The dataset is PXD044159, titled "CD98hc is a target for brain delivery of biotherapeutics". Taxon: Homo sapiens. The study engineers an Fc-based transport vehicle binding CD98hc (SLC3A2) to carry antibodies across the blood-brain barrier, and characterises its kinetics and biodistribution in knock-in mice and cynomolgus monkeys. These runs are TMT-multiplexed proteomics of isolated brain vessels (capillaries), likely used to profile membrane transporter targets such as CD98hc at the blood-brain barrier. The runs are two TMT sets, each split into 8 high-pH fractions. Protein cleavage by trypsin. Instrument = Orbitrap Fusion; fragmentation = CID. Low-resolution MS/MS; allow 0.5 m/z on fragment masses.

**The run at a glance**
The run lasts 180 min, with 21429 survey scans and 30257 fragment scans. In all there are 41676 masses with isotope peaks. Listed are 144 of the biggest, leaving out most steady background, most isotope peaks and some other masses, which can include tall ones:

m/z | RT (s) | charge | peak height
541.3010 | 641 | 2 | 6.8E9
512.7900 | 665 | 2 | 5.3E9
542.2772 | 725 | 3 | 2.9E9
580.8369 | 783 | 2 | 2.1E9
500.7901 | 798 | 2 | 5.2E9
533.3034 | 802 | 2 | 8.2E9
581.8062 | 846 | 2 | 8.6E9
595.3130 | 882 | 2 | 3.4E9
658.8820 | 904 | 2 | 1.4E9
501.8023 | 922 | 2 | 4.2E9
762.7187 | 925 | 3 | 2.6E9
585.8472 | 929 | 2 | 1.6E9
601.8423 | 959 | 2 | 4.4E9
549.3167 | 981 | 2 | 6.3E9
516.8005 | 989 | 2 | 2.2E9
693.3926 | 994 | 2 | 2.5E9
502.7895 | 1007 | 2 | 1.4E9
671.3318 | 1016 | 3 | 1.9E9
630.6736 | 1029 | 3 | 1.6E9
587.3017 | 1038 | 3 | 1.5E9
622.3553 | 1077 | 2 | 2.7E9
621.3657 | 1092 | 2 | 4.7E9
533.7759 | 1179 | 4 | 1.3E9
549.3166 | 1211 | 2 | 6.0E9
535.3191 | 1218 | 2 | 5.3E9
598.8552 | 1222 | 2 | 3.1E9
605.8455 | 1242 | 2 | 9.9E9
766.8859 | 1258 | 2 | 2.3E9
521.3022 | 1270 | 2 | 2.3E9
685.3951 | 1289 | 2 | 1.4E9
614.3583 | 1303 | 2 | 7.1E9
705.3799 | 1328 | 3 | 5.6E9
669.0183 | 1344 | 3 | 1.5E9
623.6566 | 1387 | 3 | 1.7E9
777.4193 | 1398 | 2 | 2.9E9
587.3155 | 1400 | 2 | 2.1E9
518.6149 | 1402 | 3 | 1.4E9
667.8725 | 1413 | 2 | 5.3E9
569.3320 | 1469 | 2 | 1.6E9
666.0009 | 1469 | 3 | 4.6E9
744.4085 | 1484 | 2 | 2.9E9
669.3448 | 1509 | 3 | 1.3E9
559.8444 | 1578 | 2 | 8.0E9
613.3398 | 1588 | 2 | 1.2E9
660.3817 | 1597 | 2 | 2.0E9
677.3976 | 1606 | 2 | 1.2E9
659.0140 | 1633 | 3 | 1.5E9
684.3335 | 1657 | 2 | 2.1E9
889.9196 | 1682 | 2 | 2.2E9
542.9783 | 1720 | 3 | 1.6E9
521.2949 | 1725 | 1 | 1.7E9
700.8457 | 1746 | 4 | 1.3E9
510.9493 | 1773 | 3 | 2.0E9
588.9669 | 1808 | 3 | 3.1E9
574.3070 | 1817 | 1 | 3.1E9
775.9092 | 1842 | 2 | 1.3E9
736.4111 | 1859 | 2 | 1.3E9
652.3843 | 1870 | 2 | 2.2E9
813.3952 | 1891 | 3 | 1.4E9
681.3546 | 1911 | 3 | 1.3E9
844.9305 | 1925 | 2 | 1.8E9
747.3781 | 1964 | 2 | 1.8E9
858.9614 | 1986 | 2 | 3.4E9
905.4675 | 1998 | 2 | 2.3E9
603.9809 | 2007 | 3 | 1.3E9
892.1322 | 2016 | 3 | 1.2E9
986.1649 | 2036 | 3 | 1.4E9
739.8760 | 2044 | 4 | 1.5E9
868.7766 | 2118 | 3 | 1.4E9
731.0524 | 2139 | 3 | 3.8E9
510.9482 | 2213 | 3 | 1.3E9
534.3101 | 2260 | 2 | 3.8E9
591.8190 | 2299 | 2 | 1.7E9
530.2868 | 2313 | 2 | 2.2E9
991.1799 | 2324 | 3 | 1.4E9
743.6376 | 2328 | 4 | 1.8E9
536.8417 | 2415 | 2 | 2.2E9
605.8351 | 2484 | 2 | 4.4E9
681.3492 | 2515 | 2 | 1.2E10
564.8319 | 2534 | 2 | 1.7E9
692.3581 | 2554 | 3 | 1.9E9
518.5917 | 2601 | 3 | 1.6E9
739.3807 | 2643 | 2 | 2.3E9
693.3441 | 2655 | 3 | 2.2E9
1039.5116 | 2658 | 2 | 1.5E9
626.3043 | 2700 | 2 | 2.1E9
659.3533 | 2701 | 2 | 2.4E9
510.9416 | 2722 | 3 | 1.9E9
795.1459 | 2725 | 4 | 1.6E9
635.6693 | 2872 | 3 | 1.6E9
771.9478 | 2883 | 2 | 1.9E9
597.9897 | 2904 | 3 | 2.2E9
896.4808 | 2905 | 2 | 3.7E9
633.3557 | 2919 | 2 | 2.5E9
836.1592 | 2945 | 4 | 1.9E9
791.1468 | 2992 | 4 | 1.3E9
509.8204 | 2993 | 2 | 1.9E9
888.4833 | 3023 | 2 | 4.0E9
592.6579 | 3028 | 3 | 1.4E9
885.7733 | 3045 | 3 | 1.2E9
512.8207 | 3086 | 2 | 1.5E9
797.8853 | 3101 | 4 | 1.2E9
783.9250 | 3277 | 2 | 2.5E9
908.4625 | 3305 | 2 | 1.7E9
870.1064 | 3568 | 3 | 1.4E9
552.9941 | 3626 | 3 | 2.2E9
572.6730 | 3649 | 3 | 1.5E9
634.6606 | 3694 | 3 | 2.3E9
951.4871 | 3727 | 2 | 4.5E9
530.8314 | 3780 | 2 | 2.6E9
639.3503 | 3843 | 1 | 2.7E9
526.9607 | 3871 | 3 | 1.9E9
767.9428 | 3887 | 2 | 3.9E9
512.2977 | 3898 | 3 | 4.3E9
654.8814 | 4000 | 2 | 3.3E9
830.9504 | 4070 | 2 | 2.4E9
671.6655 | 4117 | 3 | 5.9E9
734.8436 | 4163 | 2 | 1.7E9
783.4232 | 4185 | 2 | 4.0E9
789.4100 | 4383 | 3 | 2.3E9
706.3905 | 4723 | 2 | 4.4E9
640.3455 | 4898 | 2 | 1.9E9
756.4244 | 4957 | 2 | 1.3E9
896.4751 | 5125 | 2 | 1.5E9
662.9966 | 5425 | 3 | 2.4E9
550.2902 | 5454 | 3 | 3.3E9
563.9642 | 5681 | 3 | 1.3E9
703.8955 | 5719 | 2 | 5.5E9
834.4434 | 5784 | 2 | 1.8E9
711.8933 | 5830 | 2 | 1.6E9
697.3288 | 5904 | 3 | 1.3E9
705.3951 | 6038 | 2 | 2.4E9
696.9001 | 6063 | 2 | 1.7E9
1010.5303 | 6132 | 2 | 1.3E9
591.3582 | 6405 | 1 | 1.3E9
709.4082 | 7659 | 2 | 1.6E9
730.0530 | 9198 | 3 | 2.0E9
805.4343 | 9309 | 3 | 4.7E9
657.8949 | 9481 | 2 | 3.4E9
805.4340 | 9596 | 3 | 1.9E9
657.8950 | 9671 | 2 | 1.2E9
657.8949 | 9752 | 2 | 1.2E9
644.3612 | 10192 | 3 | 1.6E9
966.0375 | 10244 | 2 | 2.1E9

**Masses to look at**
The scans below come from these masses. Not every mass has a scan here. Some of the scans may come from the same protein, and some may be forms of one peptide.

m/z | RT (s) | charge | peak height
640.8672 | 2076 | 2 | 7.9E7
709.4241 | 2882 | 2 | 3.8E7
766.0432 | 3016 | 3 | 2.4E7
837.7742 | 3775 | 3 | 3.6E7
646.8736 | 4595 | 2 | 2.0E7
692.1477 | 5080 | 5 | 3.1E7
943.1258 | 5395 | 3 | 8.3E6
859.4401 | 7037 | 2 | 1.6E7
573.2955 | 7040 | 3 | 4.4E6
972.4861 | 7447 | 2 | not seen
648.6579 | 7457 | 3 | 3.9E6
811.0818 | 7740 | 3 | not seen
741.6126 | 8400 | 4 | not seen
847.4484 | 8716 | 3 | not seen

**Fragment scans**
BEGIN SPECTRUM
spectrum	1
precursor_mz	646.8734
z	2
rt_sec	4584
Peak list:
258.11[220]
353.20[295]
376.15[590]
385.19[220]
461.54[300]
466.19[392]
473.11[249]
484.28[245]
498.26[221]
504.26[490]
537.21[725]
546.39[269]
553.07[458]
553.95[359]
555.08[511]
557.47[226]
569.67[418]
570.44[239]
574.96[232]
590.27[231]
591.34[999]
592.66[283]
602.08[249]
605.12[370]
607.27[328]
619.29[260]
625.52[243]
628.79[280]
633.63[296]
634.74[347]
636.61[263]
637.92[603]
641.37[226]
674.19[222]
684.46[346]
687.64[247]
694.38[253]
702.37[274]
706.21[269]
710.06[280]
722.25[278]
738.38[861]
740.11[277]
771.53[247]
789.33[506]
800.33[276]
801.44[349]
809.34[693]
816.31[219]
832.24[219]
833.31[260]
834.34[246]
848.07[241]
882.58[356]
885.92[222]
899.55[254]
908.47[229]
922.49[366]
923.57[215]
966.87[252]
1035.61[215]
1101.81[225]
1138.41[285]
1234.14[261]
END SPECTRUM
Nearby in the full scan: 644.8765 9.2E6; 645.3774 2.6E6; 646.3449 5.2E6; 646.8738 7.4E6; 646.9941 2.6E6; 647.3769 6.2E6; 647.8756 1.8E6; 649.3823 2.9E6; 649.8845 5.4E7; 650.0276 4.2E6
Fragment matches: 591.34 is y3+; 738.38 is y4+; 537.21 is b5-H2O+; 809.34 is y5+; 637.92 is precursor-H2O++; 376.15 is y1+; 789.33 is b7+; 504.26 is y2+; 466.19 is b4-H2O+; 922.49 is y6+; 353.20 is b3-H2O+; 702.37 is b6+; 484.28 is b4+; 258.11 is b2+; 1035.61 is y7+; 923.57 is y6+ M+1
Candidate sequences:
- EQILAFSQK[TMT6plex] (confidence 0.99)
Protein: Carbonic anhydrase 4 (CA4, P22748)

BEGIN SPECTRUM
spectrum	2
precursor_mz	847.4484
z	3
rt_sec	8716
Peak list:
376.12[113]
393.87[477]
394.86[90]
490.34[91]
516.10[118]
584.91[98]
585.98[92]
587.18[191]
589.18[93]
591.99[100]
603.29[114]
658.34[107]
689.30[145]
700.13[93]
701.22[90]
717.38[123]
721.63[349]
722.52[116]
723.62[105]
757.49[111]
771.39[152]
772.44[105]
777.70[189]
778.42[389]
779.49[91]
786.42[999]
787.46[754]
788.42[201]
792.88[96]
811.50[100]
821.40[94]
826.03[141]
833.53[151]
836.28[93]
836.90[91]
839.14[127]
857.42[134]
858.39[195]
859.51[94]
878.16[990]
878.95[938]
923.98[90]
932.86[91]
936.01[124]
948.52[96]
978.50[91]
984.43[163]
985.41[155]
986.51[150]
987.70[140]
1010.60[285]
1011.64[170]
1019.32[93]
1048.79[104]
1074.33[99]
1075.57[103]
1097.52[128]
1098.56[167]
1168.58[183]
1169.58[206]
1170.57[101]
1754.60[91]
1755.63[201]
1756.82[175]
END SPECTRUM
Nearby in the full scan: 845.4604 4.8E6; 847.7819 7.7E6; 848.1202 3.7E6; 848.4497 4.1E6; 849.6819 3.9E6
Fragment matches: 786.42 is y5+; 878.16 is b15++; 393.87 is y5++; 721.63 is b12++; 1168.58 is b9+; 984.43 is b7+; 833.53 is b14-H2O++; 986.51 is y7+; 689.30 is y4+ or a4+; 857.42 is y6+; 1097.52 is b8+; 717.38 is b4+; 376.12 is y1+
Candidate sequences:
- [TMT6plex]-EGWDPAVLASEGLEAPPSEK[TMT6plex] (confidence 0.98)
Protein: Nestin (NES, P48681)

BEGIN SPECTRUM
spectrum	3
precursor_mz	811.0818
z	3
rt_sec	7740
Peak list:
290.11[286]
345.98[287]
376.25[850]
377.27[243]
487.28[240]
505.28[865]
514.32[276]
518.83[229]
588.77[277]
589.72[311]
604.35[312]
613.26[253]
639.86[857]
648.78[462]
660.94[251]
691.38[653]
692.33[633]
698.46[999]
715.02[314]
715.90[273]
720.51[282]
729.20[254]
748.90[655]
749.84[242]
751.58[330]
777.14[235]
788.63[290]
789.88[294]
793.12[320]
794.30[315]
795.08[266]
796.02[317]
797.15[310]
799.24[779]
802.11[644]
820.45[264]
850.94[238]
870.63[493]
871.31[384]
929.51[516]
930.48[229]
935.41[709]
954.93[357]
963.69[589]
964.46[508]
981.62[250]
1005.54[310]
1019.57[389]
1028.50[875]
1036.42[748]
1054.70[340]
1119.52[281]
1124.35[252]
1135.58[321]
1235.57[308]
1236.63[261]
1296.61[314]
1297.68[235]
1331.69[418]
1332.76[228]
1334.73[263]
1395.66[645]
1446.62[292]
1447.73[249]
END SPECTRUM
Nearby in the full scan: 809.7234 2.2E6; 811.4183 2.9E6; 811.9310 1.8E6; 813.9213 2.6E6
Fragment matches: 698.46 is b11++; 1028.50 is b16++; 505.28 is y2+; 639.86 is b10-H2O++; 376.25 is y1+; 1036.42 is y6+; 935.41 is y5+; 748.90 is b12++; 691.38 is y3+; 1395.66 is b11+; 648.78 is b10++; 1019.57 is b16-H2O++; 871.31 is b14++; 954.93 is b15-H2O++; 1135.58 is y7+; 1296.61 is b10+; 720.51 is b4+; 820.45 is y4+; 613.26 is b9++; 377.27 is y1+ M+1; 487.28 is y2-H2O+; 1297.68 is b10+ M+1; 518.83 is y6++
Candidate sequences:
- [TMT6plex]-TFLETSTDTAVTN[Deamidated]EWEK[TMT6plex] (confidence 0.98)
Protein: Band 4.1-like protein 3 (EPB41L3, Q9Y2J2)

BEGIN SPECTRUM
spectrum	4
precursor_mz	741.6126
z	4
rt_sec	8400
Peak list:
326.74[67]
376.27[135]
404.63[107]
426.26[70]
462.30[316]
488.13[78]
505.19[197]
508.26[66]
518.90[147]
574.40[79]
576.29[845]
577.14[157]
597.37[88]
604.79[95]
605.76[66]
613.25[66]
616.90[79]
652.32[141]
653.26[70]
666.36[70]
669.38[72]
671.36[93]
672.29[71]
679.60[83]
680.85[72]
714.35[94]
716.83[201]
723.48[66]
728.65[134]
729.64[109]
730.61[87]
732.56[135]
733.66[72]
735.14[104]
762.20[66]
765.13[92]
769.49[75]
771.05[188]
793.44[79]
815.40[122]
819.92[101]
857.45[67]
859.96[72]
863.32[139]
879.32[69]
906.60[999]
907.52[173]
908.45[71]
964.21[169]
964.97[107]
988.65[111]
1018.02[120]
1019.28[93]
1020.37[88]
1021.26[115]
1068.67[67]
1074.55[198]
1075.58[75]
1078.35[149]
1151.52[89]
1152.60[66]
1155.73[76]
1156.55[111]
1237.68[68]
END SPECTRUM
Fragment matches: 906.60 is y12++; 576.29 is b7++; 462.30 is b5++; 716.83 is b15+++; 1074.55 is b15++; 505.19 is y2+; 964.21 is y13++; 1078.35 is y15++; 518.90 is b6++; 652.32 is y3+; 863.32 is b18+++; 376.27 is y1+; 815.40 is y4+; 1018.02 is b14++; 404.63 is b4++; 604.79 is y12+++; 671.36 is b3+; 1151.52 is b7+; 793.44 is y10++; 326.74 is y3++; 508.26 is b2+; 1152.60 is b7+ M+1
Candidate sequences:
- [TMT6plex]-DYYHDLDPEEARDWLYFEK[TMT6plex] selected as M+1 (confidence 0.90)
Protein: Heat shock 70 kDa protein 12B (HSPA12B, Q96MM6)

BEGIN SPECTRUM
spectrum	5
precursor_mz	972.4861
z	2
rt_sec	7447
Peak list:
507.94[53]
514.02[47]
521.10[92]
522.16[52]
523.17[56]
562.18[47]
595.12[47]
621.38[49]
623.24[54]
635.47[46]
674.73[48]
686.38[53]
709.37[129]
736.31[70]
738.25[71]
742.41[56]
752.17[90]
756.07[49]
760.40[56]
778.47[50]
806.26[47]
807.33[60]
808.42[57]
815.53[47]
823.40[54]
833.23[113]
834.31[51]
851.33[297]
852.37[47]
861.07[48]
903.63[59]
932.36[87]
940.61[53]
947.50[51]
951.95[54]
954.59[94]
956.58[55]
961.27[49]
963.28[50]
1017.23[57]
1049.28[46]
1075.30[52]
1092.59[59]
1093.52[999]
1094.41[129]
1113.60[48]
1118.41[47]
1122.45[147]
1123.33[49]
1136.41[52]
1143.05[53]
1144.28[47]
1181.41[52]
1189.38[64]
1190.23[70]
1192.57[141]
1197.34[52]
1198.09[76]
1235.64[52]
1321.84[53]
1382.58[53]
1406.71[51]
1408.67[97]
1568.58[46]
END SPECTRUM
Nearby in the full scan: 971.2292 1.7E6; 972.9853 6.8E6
Fragment matches: 1093.52 is y8+; 851.33 is b7+; 1192.57 is y9+; 1094.41 is y8+ M+1; 709.37 is y4+; 833.23 is b7-H2O+; 1408.67 is y11+; 752.17 is b6+; 808.42 is y5+; 623.24 is b5+; 1382.58 is b12+; 1136.41 is b10+; 834.31 is b7-H2O+ M+1; 778.47 is y12++; 1118.41 is b10-H2O+; 595.12 is a5+; 852.37 is b7+ M+1; 562.18 is y3+; 1568.58 is b14+
Candidate sequences:
- IDC[Carbamidomethyl]FSEVPTSVFGEK[TMT6plex] (confidence 0.99)
Protein: Nucleolar protein 56 (NOP56, O00567)

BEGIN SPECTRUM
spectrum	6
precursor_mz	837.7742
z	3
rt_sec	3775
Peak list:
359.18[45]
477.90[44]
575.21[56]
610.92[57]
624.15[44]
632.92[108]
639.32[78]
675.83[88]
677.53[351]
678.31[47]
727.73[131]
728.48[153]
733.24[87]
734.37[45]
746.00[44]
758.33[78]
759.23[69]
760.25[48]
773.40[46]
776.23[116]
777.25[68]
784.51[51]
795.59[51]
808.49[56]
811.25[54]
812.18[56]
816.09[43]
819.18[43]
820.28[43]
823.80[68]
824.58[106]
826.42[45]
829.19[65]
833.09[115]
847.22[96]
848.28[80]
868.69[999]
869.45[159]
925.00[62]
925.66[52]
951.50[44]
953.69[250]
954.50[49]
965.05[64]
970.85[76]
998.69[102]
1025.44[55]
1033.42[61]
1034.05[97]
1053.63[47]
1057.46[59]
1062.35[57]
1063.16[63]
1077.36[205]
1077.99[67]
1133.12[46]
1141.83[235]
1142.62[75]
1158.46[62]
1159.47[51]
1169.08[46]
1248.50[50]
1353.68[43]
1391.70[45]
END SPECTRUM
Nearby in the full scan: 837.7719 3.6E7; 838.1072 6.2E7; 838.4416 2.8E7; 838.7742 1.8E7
Fragment matches: 868.69 is y14++; 677.53 is y10++; 953.69 is y16++; 1141.83 is y19++; 1077.36 is y18++; 727.73 is y11++; 776.23 is b7+; 833.09 is y13++; 1034.05 is y17++; 847.22 is b8+; 758.33 is b7-H2O+; 777.25 is b7+ M+1; 925.00 is y15++; 1158.46 is b11+; 1057.46 is b10+; 784.51 is y12++; 1159.47 is b11+ M+1; 1169.08 is b20++; 359.18 is b3+; 1353.68 is y10+
Candidate sequences:
- TQESC[Carbamidomethyl]GIAPLTPSQSPK[TMT6plex]PEVR (confidence 0.99)
Protein: Heat shock 70 kDa protein 12B (HSPA12B, Q96MM6)

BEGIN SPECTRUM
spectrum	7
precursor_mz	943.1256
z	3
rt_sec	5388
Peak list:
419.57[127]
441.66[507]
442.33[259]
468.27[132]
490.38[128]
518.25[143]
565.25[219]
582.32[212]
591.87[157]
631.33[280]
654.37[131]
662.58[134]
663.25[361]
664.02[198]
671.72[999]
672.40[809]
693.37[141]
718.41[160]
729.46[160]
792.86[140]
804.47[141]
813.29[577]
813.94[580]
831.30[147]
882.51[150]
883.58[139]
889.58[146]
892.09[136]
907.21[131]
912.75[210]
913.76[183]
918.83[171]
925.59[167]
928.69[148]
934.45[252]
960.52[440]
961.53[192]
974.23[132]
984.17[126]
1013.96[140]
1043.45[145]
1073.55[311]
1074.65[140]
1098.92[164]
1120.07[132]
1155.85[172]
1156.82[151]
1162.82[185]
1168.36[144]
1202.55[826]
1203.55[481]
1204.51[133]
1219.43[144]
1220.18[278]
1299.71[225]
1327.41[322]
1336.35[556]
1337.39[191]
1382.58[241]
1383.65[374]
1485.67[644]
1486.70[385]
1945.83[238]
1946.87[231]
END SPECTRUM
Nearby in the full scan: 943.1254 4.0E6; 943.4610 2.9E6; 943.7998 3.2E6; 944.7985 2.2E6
Fragment matches: 671.72 is y13++; 1202.55 is b9+; 1485.67 is b12+; 813.29 is y16++; 441.66 is y9++; 1203.55 is b9+ M+1; 960.52 is b7+; 1486.70 is b12+ M+1; 1327.41 is b24++; 1073.55 is b8+; 631.33 is b4+; 934.45 is y18++; 1945.83 is b16+; 1946.87 is b16+ M+1; 1299.71 is b10+; 565.25 is y5-NH3+; 582.32 is y5+; 961.53 is b7+ M+1; 1155.85 is y22++; 925.59 is y18-H2O++; 1098.92 is y21++; 718.41 is b5+; 729.46 is y14++; 591.87 is y12++; 882.51 is y9+; 831.30 is b6+; 1219.43 is y24++; 518.25 is b3+; 693.37 is y7-NH3+; 804.47 is y16-H2O++; 1074.65 is b8+ M+1; 468.27 is y4-NH3+
Candidate sequences:
- [TMT6plex]-C[Carbamidomethyl]GALSLELEPADC[Carbamidomethyl]GQDTAGAPPGRR (confidence 0.99)
Protein: Heat shock 70 kDa protein 12B (HSPA12B, Q96MM6)

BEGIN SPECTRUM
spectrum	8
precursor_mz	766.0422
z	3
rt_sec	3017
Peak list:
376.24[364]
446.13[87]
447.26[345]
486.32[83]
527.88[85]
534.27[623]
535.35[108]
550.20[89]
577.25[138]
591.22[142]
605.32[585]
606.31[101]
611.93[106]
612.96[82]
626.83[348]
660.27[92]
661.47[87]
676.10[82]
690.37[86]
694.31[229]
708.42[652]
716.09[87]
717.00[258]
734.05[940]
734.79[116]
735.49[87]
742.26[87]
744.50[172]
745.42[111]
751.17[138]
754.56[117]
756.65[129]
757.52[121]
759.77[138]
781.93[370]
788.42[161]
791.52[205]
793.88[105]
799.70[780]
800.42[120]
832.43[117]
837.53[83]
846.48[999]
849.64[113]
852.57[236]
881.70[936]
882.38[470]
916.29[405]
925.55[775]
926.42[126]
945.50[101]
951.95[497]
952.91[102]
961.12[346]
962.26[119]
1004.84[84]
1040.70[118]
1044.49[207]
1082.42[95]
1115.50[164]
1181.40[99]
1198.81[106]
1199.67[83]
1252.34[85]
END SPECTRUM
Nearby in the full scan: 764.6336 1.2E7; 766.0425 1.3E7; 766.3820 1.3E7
Fragment matches: 846.48 is b16++; 881.70 is b17++; 925.55 is b18++; 708.42 is b14++; 534.27 is y3+; 605.32 is y4+; 951.95 is b19-H2O++; 781.93 is b15++; 376.24 is y1+; 626.83 is b13++; 961.12 is b19++; 447.26 is y2+; 852.57 is y14++; 694.31 is y18+++; 1044.49 is y7+; 1115.50 is y8+; 788.42 is y12++; 591.22 is b12++; 1040.70 is y18++; 535.35 is y3+ M+1; 606.31 is y4+ M+1; 1181.40 is b12+; 1082.42 is b11+; 446.13 is b5+; 837.53 is b16-H2O++
Candidate sequences:
- SEASAFGASHHVAYFEASAK[TMT6plex] (confidence 0.99)
Protein: Ras-related protein R-Ras (RRAS, P10301)

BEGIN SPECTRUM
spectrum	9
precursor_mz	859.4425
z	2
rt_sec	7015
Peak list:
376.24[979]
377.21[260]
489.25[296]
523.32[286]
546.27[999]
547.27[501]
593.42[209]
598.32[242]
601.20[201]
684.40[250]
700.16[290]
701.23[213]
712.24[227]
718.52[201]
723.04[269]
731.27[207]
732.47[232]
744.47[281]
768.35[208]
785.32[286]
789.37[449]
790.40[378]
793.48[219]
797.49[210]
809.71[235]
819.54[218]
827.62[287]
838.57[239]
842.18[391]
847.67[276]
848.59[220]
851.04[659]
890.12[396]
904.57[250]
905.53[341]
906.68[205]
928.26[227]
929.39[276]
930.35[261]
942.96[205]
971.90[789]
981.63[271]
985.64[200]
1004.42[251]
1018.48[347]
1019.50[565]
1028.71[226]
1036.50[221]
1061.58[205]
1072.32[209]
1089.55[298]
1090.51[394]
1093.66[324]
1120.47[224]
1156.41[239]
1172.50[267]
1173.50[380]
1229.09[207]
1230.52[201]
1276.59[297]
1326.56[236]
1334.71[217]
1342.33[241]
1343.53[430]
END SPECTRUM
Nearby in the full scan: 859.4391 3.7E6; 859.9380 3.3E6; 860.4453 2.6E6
Fragment matches: 546.27 is y3+; 376.24 is y1+; 789.37 is y5+; 1018.48 is y7+; 1089.55 is y8+; 489.25 is y2+; 700.16 is b6+; 929.39 is b8+; 1172.50 is b10+; 377.21 is y1+ M+1; 904.57 is y6+; 732.47 is y4+; 601.20 is a5+
Candidate sequences:
- IVDDWANDGWGLK[TMT6plex] (confidence 0.99)
Protein: Calnexin (CANX, P27824)

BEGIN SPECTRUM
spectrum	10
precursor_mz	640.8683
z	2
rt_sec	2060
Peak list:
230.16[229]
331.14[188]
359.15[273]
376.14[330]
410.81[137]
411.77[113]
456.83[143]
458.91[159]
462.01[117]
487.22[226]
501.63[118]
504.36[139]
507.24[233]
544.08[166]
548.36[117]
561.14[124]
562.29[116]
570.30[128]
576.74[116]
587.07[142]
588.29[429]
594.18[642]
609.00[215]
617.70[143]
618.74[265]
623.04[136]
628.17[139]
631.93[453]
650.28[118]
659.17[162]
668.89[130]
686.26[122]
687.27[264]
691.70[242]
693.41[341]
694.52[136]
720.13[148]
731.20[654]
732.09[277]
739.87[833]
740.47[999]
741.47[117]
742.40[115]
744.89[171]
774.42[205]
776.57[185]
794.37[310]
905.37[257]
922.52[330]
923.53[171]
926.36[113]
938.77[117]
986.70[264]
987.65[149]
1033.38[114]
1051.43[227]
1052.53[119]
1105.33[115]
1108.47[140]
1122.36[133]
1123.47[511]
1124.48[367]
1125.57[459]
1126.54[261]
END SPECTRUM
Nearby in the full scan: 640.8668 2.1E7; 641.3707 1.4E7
Fragment matches: 594.18 is y3+; 631.93 is precursor-H2O++; 588.29 is b3+; 693.41 is y4+; 376.14 is y1+; 922.52 is y6+; 794.37 is y5+; 359.15 is b1+; 687.27 is b4+; 905.37 is b6+; 507.24 is y2+; 487.22 is b2+; 774.42 is b5+; 331.14 is a1+; 923.53 is y6+ M+1; 694.52 is y4+ M+1; 570.30 is b3-H2O+
Candidate sequences:
- [TMT6plex]-EQTVSMK[TMT6plex] (confidence 0.99)
Protein: Carbonic anhydrase 4 (CA4, P22748)

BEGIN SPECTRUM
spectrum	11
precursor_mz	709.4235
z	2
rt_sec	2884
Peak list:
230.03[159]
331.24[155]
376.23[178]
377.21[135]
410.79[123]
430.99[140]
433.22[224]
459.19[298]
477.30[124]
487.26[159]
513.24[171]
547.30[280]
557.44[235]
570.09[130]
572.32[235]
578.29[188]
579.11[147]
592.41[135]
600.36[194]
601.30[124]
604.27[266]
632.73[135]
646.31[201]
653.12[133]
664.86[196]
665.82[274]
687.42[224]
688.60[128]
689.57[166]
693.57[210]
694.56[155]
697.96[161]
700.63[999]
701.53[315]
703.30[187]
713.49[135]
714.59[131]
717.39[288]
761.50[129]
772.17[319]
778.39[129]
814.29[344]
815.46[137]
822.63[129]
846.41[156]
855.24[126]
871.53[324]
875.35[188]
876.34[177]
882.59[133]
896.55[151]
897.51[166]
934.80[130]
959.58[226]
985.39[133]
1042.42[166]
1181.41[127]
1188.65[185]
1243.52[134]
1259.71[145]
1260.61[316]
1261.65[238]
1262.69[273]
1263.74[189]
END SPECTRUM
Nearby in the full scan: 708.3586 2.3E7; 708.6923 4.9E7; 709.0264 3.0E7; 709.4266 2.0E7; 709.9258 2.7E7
Fragment matches: 700.63 is precursor-H2O++; 871.53 is b6+; 459.19 is b2+; 717.39 is y5+; 547.30 is y3+; 572.32 is b3+; 959.58 is y7+; 433.22 is y2+; 646.31 is y4+; 376.23 is y1+; 1042.42 is b8+; 846.41 is y6+; 331.24 is b1+; 985.39 is b7+
Candidate sequences:
- [TMT6plex]-TQLEAVNGK[TMT6plex] (confidence 0.99)
Protein: Heat shock 70 kDa protein 12B (HSPA12B, Q96MM6)

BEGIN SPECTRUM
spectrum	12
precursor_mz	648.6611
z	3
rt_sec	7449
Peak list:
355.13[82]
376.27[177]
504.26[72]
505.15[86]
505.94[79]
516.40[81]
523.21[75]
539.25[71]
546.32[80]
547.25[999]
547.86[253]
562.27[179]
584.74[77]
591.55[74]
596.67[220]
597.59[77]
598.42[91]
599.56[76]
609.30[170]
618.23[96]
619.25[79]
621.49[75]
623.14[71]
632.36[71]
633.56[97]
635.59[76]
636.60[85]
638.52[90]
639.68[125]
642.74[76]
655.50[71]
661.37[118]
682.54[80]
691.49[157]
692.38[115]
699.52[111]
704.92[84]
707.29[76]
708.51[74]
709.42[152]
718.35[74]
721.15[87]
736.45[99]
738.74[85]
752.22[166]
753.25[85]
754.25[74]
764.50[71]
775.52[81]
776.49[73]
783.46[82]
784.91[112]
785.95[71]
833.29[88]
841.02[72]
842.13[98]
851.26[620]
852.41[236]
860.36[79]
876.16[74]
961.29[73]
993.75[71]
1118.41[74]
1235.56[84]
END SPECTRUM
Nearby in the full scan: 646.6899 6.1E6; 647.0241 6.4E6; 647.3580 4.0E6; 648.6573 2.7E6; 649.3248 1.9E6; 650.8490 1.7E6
The same neutral mass as scan 5, in a different charge state and at about the same time. Shared peaks include scan 5's b5+, b6+, b7+, y3+ and y4+.
Fragment matches: 547.25 is y8++; 851.26 is b7+; 852.41 is b7+ M+1; 596.67 is y9++; 562.27 is y3+; 376.27 is y1+; 609.30 is b11-H2O++; 752.22 is b6+; 709.42 is y4+; 661.37 is y10++; 784.91 is b14++; 618.23 is b11++; 833.29 is b7-H2O+; 505.15 is y2+; 753.25 is b6+ M+1; 704.92 is y11++; 1235.56 is b11+; 355.13 is y4++; 516.40 is b9-H2O++; 1118.41 is b10-H2O+; 623.14 is b5+
Candidate sequences:
- IDC[Carbamidomethyl]FSEVPTSVFGEK[TMT6plex] (confidence 0.99)
Protein: Nucleolar protein 56 (NOP56, O00567)

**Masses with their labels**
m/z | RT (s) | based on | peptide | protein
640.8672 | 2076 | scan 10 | [TMT6plex]-EQTVSMK[TMT6plex] | CA4
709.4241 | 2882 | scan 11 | [TMT6plex]-TQLEAVNGK[TMT6plex] | HSPA12B
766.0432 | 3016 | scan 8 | SEASAFGASHHVAYFEASAK[TMT6plex] | RRAS
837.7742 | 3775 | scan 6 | TQESC[Carbamidomethyl]GIAPLTPSQSPK[TMT6plex]PEVR | HSPA12B
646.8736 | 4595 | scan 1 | EQILAFSQK[TMT6plex] | CA4
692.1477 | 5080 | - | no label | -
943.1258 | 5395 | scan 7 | [TMT6plex]-C[Carbamidomethyl]GALSLELEPADC[Carbamidomethyl]GQDTAGAPPGRR | HSPA12B
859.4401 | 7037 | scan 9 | IVDDWANDGWGLK[TMT6plex] | CANX
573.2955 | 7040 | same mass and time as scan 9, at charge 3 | IVDDWANDGWGLK[TMT6plex] | CANX
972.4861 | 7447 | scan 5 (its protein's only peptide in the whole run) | IDC[Carbamidomethyl]FSEVPTSVFGEK[TMT6plex] | NOP56 (rests on one peptide)
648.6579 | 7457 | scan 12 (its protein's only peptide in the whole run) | IDC[Carbamidomethyl]FSEVPTSVFGEK[TMT6plex] | NOP56 (rests on one peptide)
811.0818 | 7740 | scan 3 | [TMT6plex]-TFLETSTDTAVTN[Deamidated]EWEK[TMT6plex] | EPB41L3
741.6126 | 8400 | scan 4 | [TMT6plex]-DYYHDLDPEEARDWLYFEK[TMT6plex] selected as M+1 | HSPA12B
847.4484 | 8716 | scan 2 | [TMT6plex]-EGWDPAVLASEGLEAPPSEK[TMT6plex] | NES

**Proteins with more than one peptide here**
- Scans 1 and 10: 2 peptides of Carbonic anhydrase 4 (CA4, P22748). These scans cover residues 247-255 and 261-267 of its 312 residues.
- Scans 4, 6, 7 and 11: 4 peptides of Heat shock 70 kDa protein 12B (HSPA12B, Q96MM6). These scans cover residues 32-52, 124-142, 157-165 and 627-651 of its 686 residues.